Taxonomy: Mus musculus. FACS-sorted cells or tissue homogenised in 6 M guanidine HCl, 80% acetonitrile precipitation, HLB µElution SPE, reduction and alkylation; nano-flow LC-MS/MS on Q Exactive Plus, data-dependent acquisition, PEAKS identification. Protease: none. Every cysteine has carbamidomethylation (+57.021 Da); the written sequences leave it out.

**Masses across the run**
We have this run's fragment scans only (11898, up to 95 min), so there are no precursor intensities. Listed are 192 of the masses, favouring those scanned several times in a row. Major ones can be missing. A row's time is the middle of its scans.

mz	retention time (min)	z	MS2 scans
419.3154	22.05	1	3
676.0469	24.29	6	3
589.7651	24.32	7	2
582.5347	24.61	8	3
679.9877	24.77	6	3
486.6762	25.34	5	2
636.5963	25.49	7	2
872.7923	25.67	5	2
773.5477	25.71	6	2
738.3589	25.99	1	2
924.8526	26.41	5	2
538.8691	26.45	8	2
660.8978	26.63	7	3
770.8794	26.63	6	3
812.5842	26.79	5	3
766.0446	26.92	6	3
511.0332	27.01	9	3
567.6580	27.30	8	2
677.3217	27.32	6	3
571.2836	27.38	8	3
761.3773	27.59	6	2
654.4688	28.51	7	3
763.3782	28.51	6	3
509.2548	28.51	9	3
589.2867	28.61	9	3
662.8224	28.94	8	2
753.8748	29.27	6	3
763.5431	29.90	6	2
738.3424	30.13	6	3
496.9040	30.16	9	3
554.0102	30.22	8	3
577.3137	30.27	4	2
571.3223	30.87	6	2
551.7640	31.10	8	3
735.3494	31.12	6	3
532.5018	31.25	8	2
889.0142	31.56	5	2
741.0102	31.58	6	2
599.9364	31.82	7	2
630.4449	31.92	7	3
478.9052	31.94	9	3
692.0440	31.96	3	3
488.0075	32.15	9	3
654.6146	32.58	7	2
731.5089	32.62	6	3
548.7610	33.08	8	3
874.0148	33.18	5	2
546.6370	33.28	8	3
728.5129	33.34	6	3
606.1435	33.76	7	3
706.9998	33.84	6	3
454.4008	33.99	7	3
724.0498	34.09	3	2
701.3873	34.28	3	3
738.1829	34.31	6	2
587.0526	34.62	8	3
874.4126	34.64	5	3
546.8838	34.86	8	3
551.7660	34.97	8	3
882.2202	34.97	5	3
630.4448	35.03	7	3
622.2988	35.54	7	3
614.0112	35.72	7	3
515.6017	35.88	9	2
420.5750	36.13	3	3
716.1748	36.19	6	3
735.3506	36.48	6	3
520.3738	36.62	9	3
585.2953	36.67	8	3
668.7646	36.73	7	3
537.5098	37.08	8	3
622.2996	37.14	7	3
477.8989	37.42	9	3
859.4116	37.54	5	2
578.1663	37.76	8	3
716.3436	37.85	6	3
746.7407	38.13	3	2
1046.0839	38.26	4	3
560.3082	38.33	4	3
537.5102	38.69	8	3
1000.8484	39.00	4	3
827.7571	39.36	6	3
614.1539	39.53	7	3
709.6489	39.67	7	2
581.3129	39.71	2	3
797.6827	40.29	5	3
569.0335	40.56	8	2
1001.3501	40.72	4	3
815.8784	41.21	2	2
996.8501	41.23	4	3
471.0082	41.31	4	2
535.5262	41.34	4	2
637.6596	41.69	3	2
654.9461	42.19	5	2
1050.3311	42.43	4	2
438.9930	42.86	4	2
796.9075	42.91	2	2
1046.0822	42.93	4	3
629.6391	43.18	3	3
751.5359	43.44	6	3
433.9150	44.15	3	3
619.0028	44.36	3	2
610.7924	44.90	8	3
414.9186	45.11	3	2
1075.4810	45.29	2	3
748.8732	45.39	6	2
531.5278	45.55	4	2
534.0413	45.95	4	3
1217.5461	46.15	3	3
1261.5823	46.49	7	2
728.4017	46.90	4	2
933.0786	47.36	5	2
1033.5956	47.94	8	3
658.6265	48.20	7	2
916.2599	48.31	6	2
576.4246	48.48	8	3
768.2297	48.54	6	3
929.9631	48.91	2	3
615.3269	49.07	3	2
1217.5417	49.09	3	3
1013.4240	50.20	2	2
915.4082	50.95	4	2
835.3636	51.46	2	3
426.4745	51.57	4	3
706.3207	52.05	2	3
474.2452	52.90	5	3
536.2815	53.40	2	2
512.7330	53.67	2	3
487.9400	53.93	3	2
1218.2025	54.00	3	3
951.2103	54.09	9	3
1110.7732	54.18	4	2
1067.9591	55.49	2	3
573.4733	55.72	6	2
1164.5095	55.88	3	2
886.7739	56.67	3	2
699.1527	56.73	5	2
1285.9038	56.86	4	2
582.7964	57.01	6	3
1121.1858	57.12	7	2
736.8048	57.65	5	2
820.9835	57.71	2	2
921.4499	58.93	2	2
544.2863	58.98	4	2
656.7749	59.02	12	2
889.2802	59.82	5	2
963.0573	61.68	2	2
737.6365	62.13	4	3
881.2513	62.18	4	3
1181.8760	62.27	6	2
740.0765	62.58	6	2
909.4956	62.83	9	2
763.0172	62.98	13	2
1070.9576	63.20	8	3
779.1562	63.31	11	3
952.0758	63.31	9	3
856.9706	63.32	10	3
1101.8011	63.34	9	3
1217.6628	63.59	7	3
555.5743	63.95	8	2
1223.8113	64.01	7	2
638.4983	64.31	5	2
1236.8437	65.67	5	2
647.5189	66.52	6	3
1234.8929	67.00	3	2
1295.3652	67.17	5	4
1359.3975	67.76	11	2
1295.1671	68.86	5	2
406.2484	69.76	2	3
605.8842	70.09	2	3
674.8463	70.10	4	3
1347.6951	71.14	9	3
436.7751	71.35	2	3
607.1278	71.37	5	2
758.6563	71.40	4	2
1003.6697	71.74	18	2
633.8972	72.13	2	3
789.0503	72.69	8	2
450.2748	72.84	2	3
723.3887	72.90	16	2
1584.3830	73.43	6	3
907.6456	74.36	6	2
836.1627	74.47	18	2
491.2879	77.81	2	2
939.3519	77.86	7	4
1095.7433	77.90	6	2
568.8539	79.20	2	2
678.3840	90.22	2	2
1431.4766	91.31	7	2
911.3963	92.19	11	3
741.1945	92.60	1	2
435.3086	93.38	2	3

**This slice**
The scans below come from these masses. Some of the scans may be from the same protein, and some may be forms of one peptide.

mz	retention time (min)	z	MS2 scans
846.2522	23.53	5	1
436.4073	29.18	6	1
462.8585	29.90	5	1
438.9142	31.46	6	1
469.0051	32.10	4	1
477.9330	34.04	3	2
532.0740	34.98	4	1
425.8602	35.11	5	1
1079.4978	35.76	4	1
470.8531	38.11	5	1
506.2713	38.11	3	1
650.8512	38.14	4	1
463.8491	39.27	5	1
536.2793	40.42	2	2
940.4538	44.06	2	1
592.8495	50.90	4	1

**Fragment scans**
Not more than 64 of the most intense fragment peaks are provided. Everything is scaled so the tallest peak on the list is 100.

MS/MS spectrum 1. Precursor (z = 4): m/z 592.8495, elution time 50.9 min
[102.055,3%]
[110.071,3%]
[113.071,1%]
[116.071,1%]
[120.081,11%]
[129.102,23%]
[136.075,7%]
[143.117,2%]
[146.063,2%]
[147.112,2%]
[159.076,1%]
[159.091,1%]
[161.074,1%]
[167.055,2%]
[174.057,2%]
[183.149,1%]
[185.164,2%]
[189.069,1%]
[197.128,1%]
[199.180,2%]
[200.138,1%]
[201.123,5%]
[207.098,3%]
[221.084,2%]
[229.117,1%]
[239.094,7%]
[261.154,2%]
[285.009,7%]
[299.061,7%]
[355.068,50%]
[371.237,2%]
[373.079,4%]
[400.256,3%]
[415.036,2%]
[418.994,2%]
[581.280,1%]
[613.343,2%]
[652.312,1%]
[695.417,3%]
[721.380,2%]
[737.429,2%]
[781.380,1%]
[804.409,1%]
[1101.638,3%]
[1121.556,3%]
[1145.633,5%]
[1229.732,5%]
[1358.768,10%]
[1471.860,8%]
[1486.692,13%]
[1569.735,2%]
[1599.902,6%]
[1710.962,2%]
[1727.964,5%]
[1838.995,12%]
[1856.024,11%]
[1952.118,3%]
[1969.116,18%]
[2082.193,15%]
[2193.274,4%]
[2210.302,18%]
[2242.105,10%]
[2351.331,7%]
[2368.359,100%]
Leading candidate: SAKLIQQQLEKELNTLRVTR - very high
Peak labels: E immonium at 102.055, b2 at 159.076, internal-TLR at 371.237, b4 at 400.256, b16^3+ at 613.343, y18^3+ at 737.429, y9 at 1101.638, y10 at 1229.732, y11 at 1358.768, y12 at 1471.860, y13 at 1599.902, y14-NH3 at 1710.962, y14 at 1727.964, y15-NH3 at 1838.995, y15 at 1856.024, y16-NH3 at 1952.118, y16 at 1969.116, y17 at 2082.193, y18-NH3 at 2193.274, y18 at 2210.302, precursor at 2368.359

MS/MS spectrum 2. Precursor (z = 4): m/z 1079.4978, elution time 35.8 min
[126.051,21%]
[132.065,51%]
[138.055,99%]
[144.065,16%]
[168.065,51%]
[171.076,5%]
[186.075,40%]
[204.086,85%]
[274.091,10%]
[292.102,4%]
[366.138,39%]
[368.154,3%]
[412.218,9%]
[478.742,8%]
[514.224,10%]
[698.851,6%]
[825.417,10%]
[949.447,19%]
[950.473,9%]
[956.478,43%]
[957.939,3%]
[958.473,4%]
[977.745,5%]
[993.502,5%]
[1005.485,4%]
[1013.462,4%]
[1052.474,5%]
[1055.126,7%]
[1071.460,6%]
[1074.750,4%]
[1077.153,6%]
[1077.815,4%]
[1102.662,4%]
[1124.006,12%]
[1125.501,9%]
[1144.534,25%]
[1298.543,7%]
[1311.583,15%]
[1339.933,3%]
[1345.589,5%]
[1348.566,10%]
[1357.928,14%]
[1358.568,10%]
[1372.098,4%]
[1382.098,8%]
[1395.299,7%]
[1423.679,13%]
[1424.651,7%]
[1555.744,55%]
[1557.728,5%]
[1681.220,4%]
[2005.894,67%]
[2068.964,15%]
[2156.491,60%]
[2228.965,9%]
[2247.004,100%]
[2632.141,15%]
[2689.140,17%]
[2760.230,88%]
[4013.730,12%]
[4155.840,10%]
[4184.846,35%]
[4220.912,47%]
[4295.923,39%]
Leading candidate: unidentified

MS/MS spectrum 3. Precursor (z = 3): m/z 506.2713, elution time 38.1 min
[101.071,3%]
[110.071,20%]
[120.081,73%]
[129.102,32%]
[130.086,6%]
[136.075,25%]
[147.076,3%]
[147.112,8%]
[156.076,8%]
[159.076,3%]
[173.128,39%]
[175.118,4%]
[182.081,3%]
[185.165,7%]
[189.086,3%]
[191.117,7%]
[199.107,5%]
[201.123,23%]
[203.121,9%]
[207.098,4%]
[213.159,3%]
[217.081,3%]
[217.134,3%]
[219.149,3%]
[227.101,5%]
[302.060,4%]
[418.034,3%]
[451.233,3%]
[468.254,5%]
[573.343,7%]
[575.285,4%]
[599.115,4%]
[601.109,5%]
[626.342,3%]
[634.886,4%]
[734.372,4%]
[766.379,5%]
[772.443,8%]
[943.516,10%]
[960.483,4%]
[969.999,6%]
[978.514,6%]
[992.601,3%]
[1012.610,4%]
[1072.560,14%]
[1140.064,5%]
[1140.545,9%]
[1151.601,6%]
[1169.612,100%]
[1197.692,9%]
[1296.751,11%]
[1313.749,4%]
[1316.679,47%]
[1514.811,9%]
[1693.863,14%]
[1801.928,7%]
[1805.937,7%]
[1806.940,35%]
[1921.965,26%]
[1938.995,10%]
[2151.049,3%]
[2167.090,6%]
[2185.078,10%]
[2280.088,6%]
Leading candidate: SLFPEGNPKEASLK - high
Peak labels: F immonium at 120.081, y1-H2O at 129.102, y1-NH3 at 130.086, y1 at 147.112, internal-AS at 159.076, a2 at 173.128, internal-PE-CO at 199.107, b2 at 201.123, internal-PE at 227.101, y9 at 943.516, y10 at 1072.560, y11-H2O at 1151.601, y11 at 1169.612, y12 at 1316.679

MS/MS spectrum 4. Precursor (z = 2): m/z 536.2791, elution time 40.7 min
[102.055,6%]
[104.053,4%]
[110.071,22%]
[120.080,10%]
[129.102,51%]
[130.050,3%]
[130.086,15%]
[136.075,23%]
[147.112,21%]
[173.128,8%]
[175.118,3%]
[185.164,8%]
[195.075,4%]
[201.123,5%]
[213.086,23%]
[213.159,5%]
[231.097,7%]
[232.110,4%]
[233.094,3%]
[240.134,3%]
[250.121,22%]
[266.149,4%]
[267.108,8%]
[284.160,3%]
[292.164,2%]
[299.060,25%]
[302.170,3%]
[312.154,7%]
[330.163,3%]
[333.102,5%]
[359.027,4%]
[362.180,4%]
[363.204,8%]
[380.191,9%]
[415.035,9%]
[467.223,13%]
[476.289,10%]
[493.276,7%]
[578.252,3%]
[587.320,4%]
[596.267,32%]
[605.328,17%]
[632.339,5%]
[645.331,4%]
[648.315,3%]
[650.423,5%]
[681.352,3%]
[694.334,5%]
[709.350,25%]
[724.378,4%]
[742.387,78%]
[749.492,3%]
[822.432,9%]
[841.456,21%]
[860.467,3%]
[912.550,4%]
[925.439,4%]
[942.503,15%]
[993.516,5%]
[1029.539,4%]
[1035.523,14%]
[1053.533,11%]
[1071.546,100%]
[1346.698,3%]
Leading candidate: ETVFKEYR - high
Peak labels: a1 at 102.055, F immonium at 120.080, Y immonium at 136.075, y1 at 175.118, b2-H2O at 213.086, b2 at 231.097, a3 at 302.170, b3-H2O at 312.154, b3 at 330.163, y3 at 467.223, internal-TVFK at 476.289, b5-H2O at 587.320, b5 at 605.328, y5-H2O at 724.378, y5 at 742.387, y6 at 841.456, y7 at 942.503, precursor at 1071.546

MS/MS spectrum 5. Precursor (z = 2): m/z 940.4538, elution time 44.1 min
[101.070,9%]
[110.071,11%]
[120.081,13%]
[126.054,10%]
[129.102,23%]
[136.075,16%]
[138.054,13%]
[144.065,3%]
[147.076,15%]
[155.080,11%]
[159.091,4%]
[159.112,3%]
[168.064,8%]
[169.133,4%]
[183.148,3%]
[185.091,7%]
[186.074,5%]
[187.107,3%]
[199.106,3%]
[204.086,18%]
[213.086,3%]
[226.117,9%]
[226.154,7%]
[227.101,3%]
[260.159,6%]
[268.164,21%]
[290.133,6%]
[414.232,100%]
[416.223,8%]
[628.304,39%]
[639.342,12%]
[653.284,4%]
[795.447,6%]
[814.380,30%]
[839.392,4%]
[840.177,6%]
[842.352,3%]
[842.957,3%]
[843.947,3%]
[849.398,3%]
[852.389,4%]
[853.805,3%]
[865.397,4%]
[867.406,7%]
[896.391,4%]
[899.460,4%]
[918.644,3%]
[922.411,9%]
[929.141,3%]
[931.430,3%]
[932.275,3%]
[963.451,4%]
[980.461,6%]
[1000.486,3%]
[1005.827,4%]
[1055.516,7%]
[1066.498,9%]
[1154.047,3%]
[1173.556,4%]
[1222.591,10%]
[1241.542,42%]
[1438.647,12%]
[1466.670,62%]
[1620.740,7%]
Leading candidate: RASTPDWPSQDPQPGLQ - high
Peak labels: Q immonium at 101.070, y1 at 147.076, internal-PG at 155.080, W immonium at 159.091, internal-PS at 185.091, internal-TP at 199.106, internal-PD at 213.086, internal-PQ at 226.117, y2 at 260.159, internal-PGL at 268.164, y4 at 414.232, b4 at 416.223, b6 at 628.304, y6 at 639.342, internal-PSQDPQ at 653.284, b7 at 814.380, y8-NH3 at 865.397, b16^2+ at 867.406, precursor-H2O^2+ at 931.430, b9-H2O at 980.461, y10 at 1066.498, b11 at 1241.542, b13 at 1466.670, b15 at 1620.740

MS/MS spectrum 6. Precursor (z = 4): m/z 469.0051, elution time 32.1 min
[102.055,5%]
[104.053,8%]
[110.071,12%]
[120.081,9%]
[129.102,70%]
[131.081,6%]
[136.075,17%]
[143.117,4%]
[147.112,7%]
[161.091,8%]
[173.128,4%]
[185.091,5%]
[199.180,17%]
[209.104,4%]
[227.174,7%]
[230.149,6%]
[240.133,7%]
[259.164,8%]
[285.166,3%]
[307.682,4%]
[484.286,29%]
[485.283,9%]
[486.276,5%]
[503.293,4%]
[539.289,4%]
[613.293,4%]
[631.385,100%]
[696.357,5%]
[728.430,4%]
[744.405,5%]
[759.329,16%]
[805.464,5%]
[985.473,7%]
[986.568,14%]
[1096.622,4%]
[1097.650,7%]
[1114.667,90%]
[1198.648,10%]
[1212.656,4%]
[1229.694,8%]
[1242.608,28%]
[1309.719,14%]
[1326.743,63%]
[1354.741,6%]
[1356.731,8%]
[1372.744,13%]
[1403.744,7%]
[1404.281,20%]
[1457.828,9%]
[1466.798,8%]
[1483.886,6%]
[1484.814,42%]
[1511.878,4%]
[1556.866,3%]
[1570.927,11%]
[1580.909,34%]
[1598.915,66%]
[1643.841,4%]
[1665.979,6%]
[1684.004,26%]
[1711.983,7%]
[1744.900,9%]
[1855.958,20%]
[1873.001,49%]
Leading candidate: KEMGTPDVRIDTRLNK - very high
Peak labels: E immonium at 102.055, M immonium at 104.053, y1-H2O at 129.102, y2^2+ at 131.081, y1 at 147.112, a2 at 230.149, b2-H2O at 240.133, y5-NH3^2+ at 307.682, internal-DVRI at 484.286, internal-TRLN at 485.283, y14^3+ at 539.289, b11-NH3^2+ at 613.293, y5 at 631.385, b7 at 759.329, y9-NH3 at 1097.650, y9 at 1114.667, y10-NH3 at 1212.656, y10 at 1229.694, b11 at 1242.608, y11-NH3 at 1309.719, y11 at 1326.743, y13-H2O at 1466.798, y13 at 1484.814, y15 at 1744.900, precursor at 1873.001

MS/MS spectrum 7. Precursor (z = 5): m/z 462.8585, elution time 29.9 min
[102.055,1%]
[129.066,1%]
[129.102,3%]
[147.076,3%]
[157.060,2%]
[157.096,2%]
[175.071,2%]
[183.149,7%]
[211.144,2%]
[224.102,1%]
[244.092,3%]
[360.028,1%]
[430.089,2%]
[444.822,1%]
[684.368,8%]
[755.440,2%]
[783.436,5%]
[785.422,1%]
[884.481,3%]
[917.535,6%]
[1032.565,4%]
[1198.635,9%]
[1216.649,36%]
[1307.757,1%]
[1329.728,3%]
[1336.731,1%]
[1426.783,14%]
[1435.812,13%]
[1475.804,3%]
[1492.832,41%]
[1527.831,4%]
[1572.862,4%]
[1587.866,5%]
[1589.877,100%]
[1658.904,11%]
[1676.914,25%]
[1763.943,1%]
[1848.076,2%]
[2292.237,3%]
Leading candidate: IGRIEDVTPIPSDSTRRKGGR - high
Peak labels: E immonium at 102.055, b6 at 684.368, a7 at 755.440, b7 at 783.436, b8 at 884.481, y8 at 917.535, y9 at 1032.565, y11-H2O at 1198.635, y11 at 1216.649, y12 at 1329.728, y13 at 1426.783, y14 at 1527.831

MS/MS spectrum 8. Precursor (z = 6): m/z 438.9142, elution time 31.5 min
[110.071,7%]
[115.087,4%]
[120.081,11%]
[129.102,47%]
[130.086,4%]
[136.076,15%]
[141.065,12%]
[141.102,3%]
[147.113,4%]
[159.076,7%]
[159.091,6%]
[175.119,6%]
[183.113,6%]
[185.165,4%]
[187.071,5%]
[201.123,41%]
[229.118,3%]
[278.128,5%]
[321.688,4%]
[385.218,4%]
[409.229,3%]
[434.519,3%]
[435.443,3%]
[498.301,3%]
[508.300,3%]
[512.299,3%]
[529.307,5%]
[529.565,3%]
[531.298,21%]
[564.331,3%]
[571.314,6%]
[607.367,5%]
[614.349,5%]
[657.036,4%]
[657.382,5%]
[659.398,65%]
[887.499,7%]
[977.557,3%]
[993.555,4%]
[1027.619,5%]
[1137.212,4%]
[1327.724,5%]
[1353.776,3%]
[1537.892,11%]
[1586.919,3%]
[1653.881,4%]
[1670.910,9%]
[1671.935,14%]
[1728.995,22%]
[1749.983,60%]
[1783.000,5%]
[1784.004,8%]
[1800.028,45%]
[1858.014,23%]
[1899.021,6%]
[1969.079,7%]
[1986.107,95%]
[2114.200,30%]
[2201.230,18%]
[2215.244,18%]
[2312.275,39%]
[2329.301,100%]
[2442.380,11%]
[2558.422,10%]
Leading candidate: ADINTKWAATRWAKKIDARERK - very high
Peak labels: y1-H2O at 129.102, y1-NH3 at 130.086, y1 at 147.113, a2 at 159.076, W immonium at 159.091, b2 at 187.071, internal-DI-CO at 201.123, internal-DI at 229.118, y5-NH3^2+ at 321.688, y8^2+ at 508.300, y5 at 659.398, y7 at 887.499, y16^2+ at 993.555, y14 at 1728.995, y15-NH3 at 1783.000, y15-NH3 13C at 1784.004, y15 at 1800.028, y16-NH3 at 1969.079, y16 at 1986.107, y17 at 2114.200, y18 at 2215.244, y19-NH3 at 2312.275, y19 at 2329.301, y20 at 2442.380

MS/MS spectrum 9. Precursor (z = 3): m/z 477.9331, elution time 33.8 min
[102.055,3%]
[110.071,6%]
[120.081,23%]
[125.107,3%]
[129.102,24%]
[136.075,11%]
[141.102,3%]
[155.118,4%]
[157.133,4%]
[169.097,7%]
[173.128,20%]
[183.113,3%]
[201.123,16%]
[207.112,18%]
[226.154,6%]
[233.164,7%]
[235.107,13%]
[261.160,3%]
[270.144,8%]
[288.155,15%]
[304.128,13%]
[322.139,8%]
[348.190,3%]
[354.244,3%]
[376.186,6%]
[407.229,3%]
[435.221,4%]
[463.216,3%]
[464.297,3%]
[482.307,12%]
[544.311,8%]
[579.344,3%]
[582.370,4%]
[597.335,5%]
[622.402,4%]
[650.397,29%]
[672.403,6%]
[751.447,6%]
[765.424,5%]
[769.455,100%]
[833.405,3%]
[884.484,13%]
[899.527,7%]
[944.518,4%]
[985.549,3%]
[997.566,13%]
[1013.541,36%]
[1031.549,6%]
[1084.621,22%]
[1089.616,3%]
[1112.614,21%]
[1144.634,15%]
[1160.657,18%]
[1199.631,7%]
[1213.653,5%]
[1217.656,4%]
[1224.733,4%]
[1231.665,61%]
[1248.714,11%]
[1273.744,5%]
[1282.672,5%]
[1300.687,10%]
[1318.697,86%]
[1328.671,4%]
Leading candidate: EVHLTPAVPSLPAT - low; else LDATQRQLSVTVT - very low
Another sequence also explains some of the peaks.
Peak labels for the leading candidate: a1 at 102.055, H immonium at 110.071, a2 at 201.123, y3-H2O at 270.144, y3 at 288.155, b9 at 944.518, b10-H2O at 1013.541, b10 at 1031.549, b11 at 1144.634

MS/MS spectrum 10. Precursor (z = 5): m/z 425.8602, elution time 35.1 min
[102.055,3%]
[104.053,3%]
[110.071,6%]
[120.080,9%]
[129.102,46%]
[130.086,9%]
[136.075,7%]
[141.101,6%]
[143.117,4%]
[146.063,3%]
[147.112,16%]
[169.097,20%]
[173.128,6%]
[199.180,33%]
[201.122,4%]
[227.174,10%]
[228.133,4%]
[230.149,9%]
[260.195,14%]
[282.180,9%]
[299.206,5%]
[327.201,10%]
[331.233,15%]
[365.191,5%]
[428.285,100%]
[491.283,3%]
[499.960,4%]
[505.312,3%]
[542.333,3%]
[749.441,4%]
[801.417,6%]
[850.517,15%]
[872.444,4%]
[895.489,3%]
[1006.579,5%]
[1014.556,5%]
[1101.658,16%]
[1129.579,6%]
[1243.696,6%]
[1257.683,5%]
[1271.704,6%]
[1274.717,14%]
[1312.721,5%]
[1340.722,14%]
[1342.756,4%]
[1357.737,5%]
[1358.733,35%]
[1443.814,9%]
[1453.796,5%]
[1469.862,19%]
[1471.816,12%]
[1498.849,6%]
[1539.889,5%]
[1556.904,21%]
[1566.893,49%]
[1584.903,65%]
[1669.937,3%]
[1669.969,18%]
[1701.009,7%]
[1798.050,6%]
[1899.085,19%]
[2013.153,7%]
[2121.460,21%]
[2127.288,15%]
Leading candidate: LITKAVSASKERGGVSLPALK - very high
Peak labels: E immonium at 102.055, y1-H2O at 129.102, y1-NH3 at 130.086, internal-PA-CO at 141.101, y1 at 147.112, internal-PA at 169.097, internal-SL-CO at 173.128, a2 at 199.180, internal-SL at 201.122, b2 at 227.174, internal-TK at 230.149, y2 at 260.195, internal-LPA at 282.180, internal-KAV at 299.206, y3 at 331.233, y4 at 428.285, b15^3+ at 499.960, b15^2+ at 749.441, a16 at 1556.904, b16-H2O at 1566.893, b16 at 1584.903, y17 at 1669.969, y18 at 1798.050, y19 at 1899.085

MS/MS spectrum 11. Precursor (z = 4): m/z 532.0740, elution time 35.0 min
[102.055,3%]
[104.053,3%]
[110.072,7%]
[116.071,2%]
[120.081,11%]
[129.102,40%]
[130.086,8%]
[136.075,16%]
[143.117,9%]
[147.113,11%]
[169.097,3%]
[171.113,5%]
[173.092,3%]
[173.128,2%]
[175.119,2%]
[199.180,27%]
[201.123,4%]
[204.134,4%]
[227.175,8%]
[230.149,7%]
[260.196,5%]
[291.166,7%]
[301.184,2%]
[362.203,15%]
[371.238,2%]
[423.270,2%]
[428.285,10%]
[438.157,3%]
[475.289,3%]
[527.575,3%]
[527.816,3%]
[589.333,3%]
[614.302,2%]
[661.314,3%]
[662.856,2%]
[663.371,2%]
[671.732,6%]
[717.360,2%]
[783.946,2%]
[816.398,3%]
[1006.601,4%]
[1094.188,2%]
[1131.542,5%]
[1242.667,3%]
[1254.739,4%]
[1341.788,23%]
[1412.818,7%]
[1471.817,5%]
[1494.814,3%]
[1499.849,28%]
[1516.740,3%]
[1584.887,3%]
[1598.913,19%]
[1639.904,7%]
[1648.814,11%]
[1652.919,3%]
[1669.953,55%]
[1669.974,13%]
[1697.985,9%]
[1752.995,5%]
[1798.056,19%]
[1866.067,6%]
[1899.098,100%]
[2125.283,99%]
The same neutral mass as scan 10, in a different charge state and at about the same time. Shared peaks include that scan's b2, b16, y1, y2, y4, y17, y18 and y19.
Leading candidate: LITKAVSASKERGGVSLPALK - very high
Peak labels: E immonium at 102.055, y1-H2O at 129.102, y1-NH3 at 130.086, internal-AV-CO at 143.117, y1 at 147.113, internal-PA at 169.097, internal-AV at 171.113, internal-SL-CO at 173.128, a2 at 199.180, internal-SL at 201.123, b2 at 227.175, internal-TK at 230.149, y2 at 260.196, internal-TKA at 301.184, y4 at 428.285, precursor-H2O^4+ at 527.575, precursor-NH3^4+ at 527.816, b16-H2O^2+ at 783.946, y20^2+ at 1006.601, y12 at 1254.739, b13 at 1341.788, y14 at 1412.818, y15 at 1499.849, b16 at 1584.887, y16 at 1598.913, y17-NH3 at 1652.919, y17 at 1669.953, b17 at 1697.985, y18 at 1798.056, b19 at 1866.067, y19 at 1899.098

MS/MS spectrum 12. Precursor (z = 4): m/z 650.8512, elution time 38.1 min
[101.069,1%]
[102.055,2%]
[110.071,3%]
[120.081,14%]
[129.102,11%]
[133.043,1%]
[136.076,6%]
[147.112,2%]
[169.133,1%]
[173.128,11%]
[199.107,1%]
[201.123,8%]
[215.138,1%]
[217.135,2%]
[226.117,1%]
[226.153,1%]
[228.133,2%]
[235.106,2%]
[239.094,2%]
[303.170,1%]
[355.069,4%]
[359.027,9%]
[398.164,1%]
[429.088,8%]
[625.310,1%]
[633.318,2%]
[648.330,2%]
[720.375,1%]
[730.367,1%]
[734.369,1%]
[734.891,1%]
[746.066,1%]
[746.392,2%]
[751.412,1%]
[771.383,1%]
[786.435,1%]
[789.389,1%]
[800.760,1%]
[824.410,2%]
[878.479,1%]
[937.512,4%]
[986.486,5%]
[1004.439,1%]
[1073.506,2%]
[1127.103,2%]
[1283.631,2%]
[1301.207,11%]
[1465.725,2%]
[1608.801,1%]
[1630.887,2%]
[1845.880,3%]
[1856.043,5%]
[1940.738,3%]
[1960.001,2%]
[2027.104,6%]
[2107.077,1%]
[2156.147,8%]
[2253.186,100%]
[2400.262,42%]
Relative to scan 3, the neutral mass is about 1083.58 Da heavier. Recurring here: that scan's b2 and y1. Shifted by that mass: scan 3's y9 to 2027.104 (y19 here), y10 to 2156.147 (y20 here), y11 to 2253.186 (y21 here), y12 to 2400.262 (y22 here).
Leading candidate: SLFPEGNPKEASLKRPPTAGTQFK - high
Peak labels: Q immonium at 101.069, E immonium at 102.055, F immonium at 120.081, y1-H2O at 129.102, y1 at 147.112, a2 at 173.128, internal-PT at 199.107, b2 at 201.123, internal-PK at 226.153, internal-PEGN at 398.164, y22^3+ at 800.760, y21^2+ at 1127.103, y15 at 1630.887, y17 at 1856.043, y19 at 2027.104, y20 at 2156.147, y21 at 2253.186, y22 at 2400.262

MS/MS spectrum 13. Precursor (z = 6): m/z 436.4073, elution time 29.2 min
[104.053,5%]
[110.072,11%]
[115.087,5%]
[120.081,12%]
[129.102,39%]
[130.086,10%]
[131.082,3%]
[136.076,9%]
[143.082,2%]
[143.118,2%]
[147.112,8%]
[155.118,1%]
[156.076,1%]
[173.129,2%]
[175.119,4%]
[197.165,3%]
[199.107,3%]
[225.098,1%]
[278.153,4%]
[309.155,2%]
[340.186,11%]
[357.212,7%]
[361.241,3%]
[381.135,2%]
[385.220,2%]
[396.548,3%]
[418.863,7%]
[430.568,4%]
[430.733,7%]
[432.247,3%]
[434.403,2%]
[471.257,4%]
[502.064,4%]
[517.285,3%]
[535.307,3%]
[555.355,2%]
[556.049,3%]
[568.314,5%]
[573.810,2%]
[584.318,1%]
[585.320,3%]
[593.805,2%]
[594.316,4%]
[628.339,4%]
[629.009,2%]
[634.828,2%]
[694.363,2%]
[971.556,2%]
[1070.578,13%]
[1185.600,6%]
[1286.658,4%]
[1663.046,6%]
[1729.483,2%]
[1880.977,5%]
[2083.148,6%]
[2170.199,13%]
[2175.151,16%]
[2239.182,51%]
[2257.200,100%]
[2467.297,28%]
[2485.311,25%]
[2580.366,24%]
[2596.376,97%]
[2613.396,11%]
Leading candidate: KIDARERKAKMTDFDRFKVMK - high
Peak labels: M immonium at 104.053, F immonium at 120.081, y1-H2O at 129.102, y1-NH3 at 130.086, y1 at 147.112, y2 at 278.153, b3-NH3 at 340.186, b3 at 357.212, y10-H2O^2+ at 634.828, y8 at 1070.578, y9 at 1185.600, y10 at 1286.658, y18-H2O at 2239.182, y18 at 2257.200, b20 at 2467.297, y20 at 2485.311, precursor at 2613.396

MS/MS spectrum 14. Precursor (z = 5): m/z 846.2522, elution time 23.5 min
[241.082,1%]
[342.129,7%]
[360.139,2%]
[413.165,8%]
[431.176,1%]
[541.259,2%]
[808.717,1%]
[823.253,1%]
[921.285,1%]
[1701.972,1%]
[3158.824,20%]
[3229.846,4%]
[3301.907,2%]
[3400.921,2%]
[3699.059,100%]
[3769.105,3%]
Leading candidate: not identified

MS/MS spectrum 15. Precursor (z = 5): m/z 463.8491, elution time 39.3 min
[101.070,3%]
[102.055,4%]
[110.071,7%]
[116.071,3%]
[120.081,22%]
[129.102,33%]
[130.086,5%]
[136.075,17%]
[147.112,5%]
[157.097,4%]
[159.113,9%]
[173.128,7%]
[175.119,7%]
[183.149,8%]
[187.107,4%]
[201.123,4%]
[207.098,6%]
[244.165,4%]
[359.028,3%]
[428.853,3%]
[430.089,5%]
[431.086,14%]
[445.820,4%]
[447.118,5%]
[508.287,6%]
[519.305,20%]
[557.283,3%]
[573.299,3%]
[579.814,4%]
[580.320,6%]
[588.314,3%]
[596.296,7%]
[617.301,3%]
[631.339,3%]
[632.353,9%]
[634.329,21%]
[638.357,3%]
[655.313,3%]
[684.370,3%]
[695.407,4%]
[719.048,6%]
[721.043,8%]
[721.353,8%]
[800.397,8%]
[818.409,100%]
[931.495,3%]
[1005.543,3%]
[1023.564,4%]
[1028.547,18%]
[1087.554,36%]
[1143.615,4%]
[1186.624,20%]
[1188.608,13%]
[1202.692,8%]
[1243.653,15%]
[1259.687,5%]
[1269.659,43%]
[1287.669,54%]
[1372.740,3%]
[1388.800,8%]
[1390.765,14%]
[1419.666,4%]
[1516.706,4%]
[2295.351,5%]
Leading candidate: SGMKIGRIEDVTPIPSDSTRR - high
Peak labels: E immonium at 102.055, internal-VT-CO at 173.128, y1 at 175.119, internal-VT at 201.123, y5-NH3 at 617.301, y5 at 634.329, y6 at 721.353, y7-H2O at 800.397, y7 at 818.409, y8 at 931.495, y9 at 1028.547, b10 at 1087.554, b11 at 1186.624, b12-H2O at 1269.659, b12 at 1287.669

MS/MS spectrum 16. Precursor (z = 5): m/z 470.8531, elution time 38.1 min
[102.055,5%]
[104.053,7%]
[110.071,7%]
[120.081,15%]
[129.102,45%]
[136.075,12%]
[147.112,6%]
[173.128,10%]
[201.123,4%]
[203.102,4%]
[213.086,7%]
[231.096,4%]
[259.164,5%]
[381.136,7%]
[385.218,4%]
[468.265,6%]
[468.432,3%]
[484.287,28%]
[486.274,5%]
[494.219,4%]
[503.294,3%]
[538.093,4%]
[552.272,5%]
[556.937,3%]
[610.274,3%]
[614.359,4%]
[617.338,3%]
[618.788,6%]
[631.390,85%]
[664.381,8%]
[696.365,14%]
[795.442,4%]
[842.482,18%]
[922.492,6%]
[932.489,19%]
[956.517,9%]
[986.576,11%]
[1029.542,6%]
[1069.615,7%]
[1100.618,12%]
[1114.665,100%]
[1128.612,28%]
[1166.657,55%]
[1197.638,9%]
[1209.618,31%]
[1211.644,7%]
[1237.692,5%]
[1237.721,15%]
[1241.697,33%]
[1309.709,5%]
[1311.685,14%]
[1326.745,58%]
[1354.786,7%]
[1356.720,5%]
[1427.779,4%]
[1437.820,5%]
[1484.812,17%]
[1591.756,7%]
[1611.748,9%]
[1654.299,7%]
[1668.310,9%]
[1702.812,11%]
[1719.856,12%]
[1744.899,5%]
Compared with scan 6, the neutral mass is about 477.24 Da heavier. Shared peaks include scan 6's y1, y5, y9, y11, y13 and y15. Moved by the same mass: scan 6's b11 to 1719.856 (b15 here).
Leading candidate: KFAMKEMGTPDVRIDTRLNK - high
Peak labels: E immonium at 102.055, M immonium at 104.053, F immonium at 120.081, y1-H2O at 129.102, y1 at 147.112, internal-PD at 213.086, internal-RID at 385.218, internal-DVRI at 484.287, b10-H2O^2+ at 552.272, b11-NH3^2+ at 610.274, y5-NH3 at 614.359, b11^2+ at 618.788, y5 at 631.390, internal-PDVRID at 696.365, y7-NH3 at 842.482, y9 at 1114.665, y11-NH3 at 1309.709, y11 at 1326.745, y12 at 1427.779, y13 at 1484.812, b15-NH3 at 1702.812, b15 at 1719.856, y15 at 1744.899

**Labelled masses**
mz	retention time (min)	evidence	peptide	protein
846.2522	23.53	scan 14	unknown	-
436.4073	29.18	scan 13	KIDARERKAKMTDFDRFKVMK	Rpl14
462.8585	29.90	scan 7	IGRIEDVTPIPSDSTRRKGGR	Rps14
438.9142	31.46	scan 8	ADINTKWAATRWAKKIDARERK	Rpl14
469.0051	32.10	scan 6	KEMGTPDVRIDTRLNK	Rpl31
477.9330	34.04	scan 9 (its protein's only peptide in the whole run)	EVHLTPAVPSLPAT (only a guess)	Otud4, if the peptide is right (rests on one peptide)
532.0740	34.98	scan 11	LITKAVSASKERGGVSLPALK	H1-5
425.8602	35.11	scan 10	LITKAVSASKERGGVSLPALK	H1-5
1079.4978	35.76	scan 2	unknown	-
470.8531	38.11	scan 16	KFAMKEMGTPDVRIDTRLNK	Rpl31
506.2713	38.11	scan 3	SLFPEGNPKEASLK	Myo1a
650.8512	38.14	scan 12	SLFPEGNPKEASLKRPPTAGTQFK	Myo1a
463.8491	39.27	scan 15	SGMKIGRIEDVTPIPSDSTRR	Rps14
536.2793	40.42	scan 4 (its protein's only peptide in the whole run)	ETVFKEYR	Nexn (rests on one peptide)
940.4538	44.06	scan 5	RASTPDWPSQDPQPGLQ	Misp
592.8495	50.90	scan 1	SAKLIQQQLEKELNTLRVTR	Srprb

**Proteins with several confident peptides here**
- Scans 3 and 12: 2 peptides of Unconventional myosin-Ia (Myo1a, O88329). These scans cover residues 545-568 of its 1043 residues.
- Scans 6 and 16: 2 peptides of Large ribosomal subunit protein eL31 (Rpl31, P62900). These scans cover residues 51-70 of its 125 residues.
- Scans 7 and 15: 2 peptides of Small ribosomal subunit protein uS11 (Rps14, P62264). These scans cover residues 122-146 of its 151 residues.
- Scans 8 and 13: 2 peptides of Large ribosomal subunit protein eL14 (Rpl14, Q9CR57). These scans cover residues 80-114 of its 217 residues.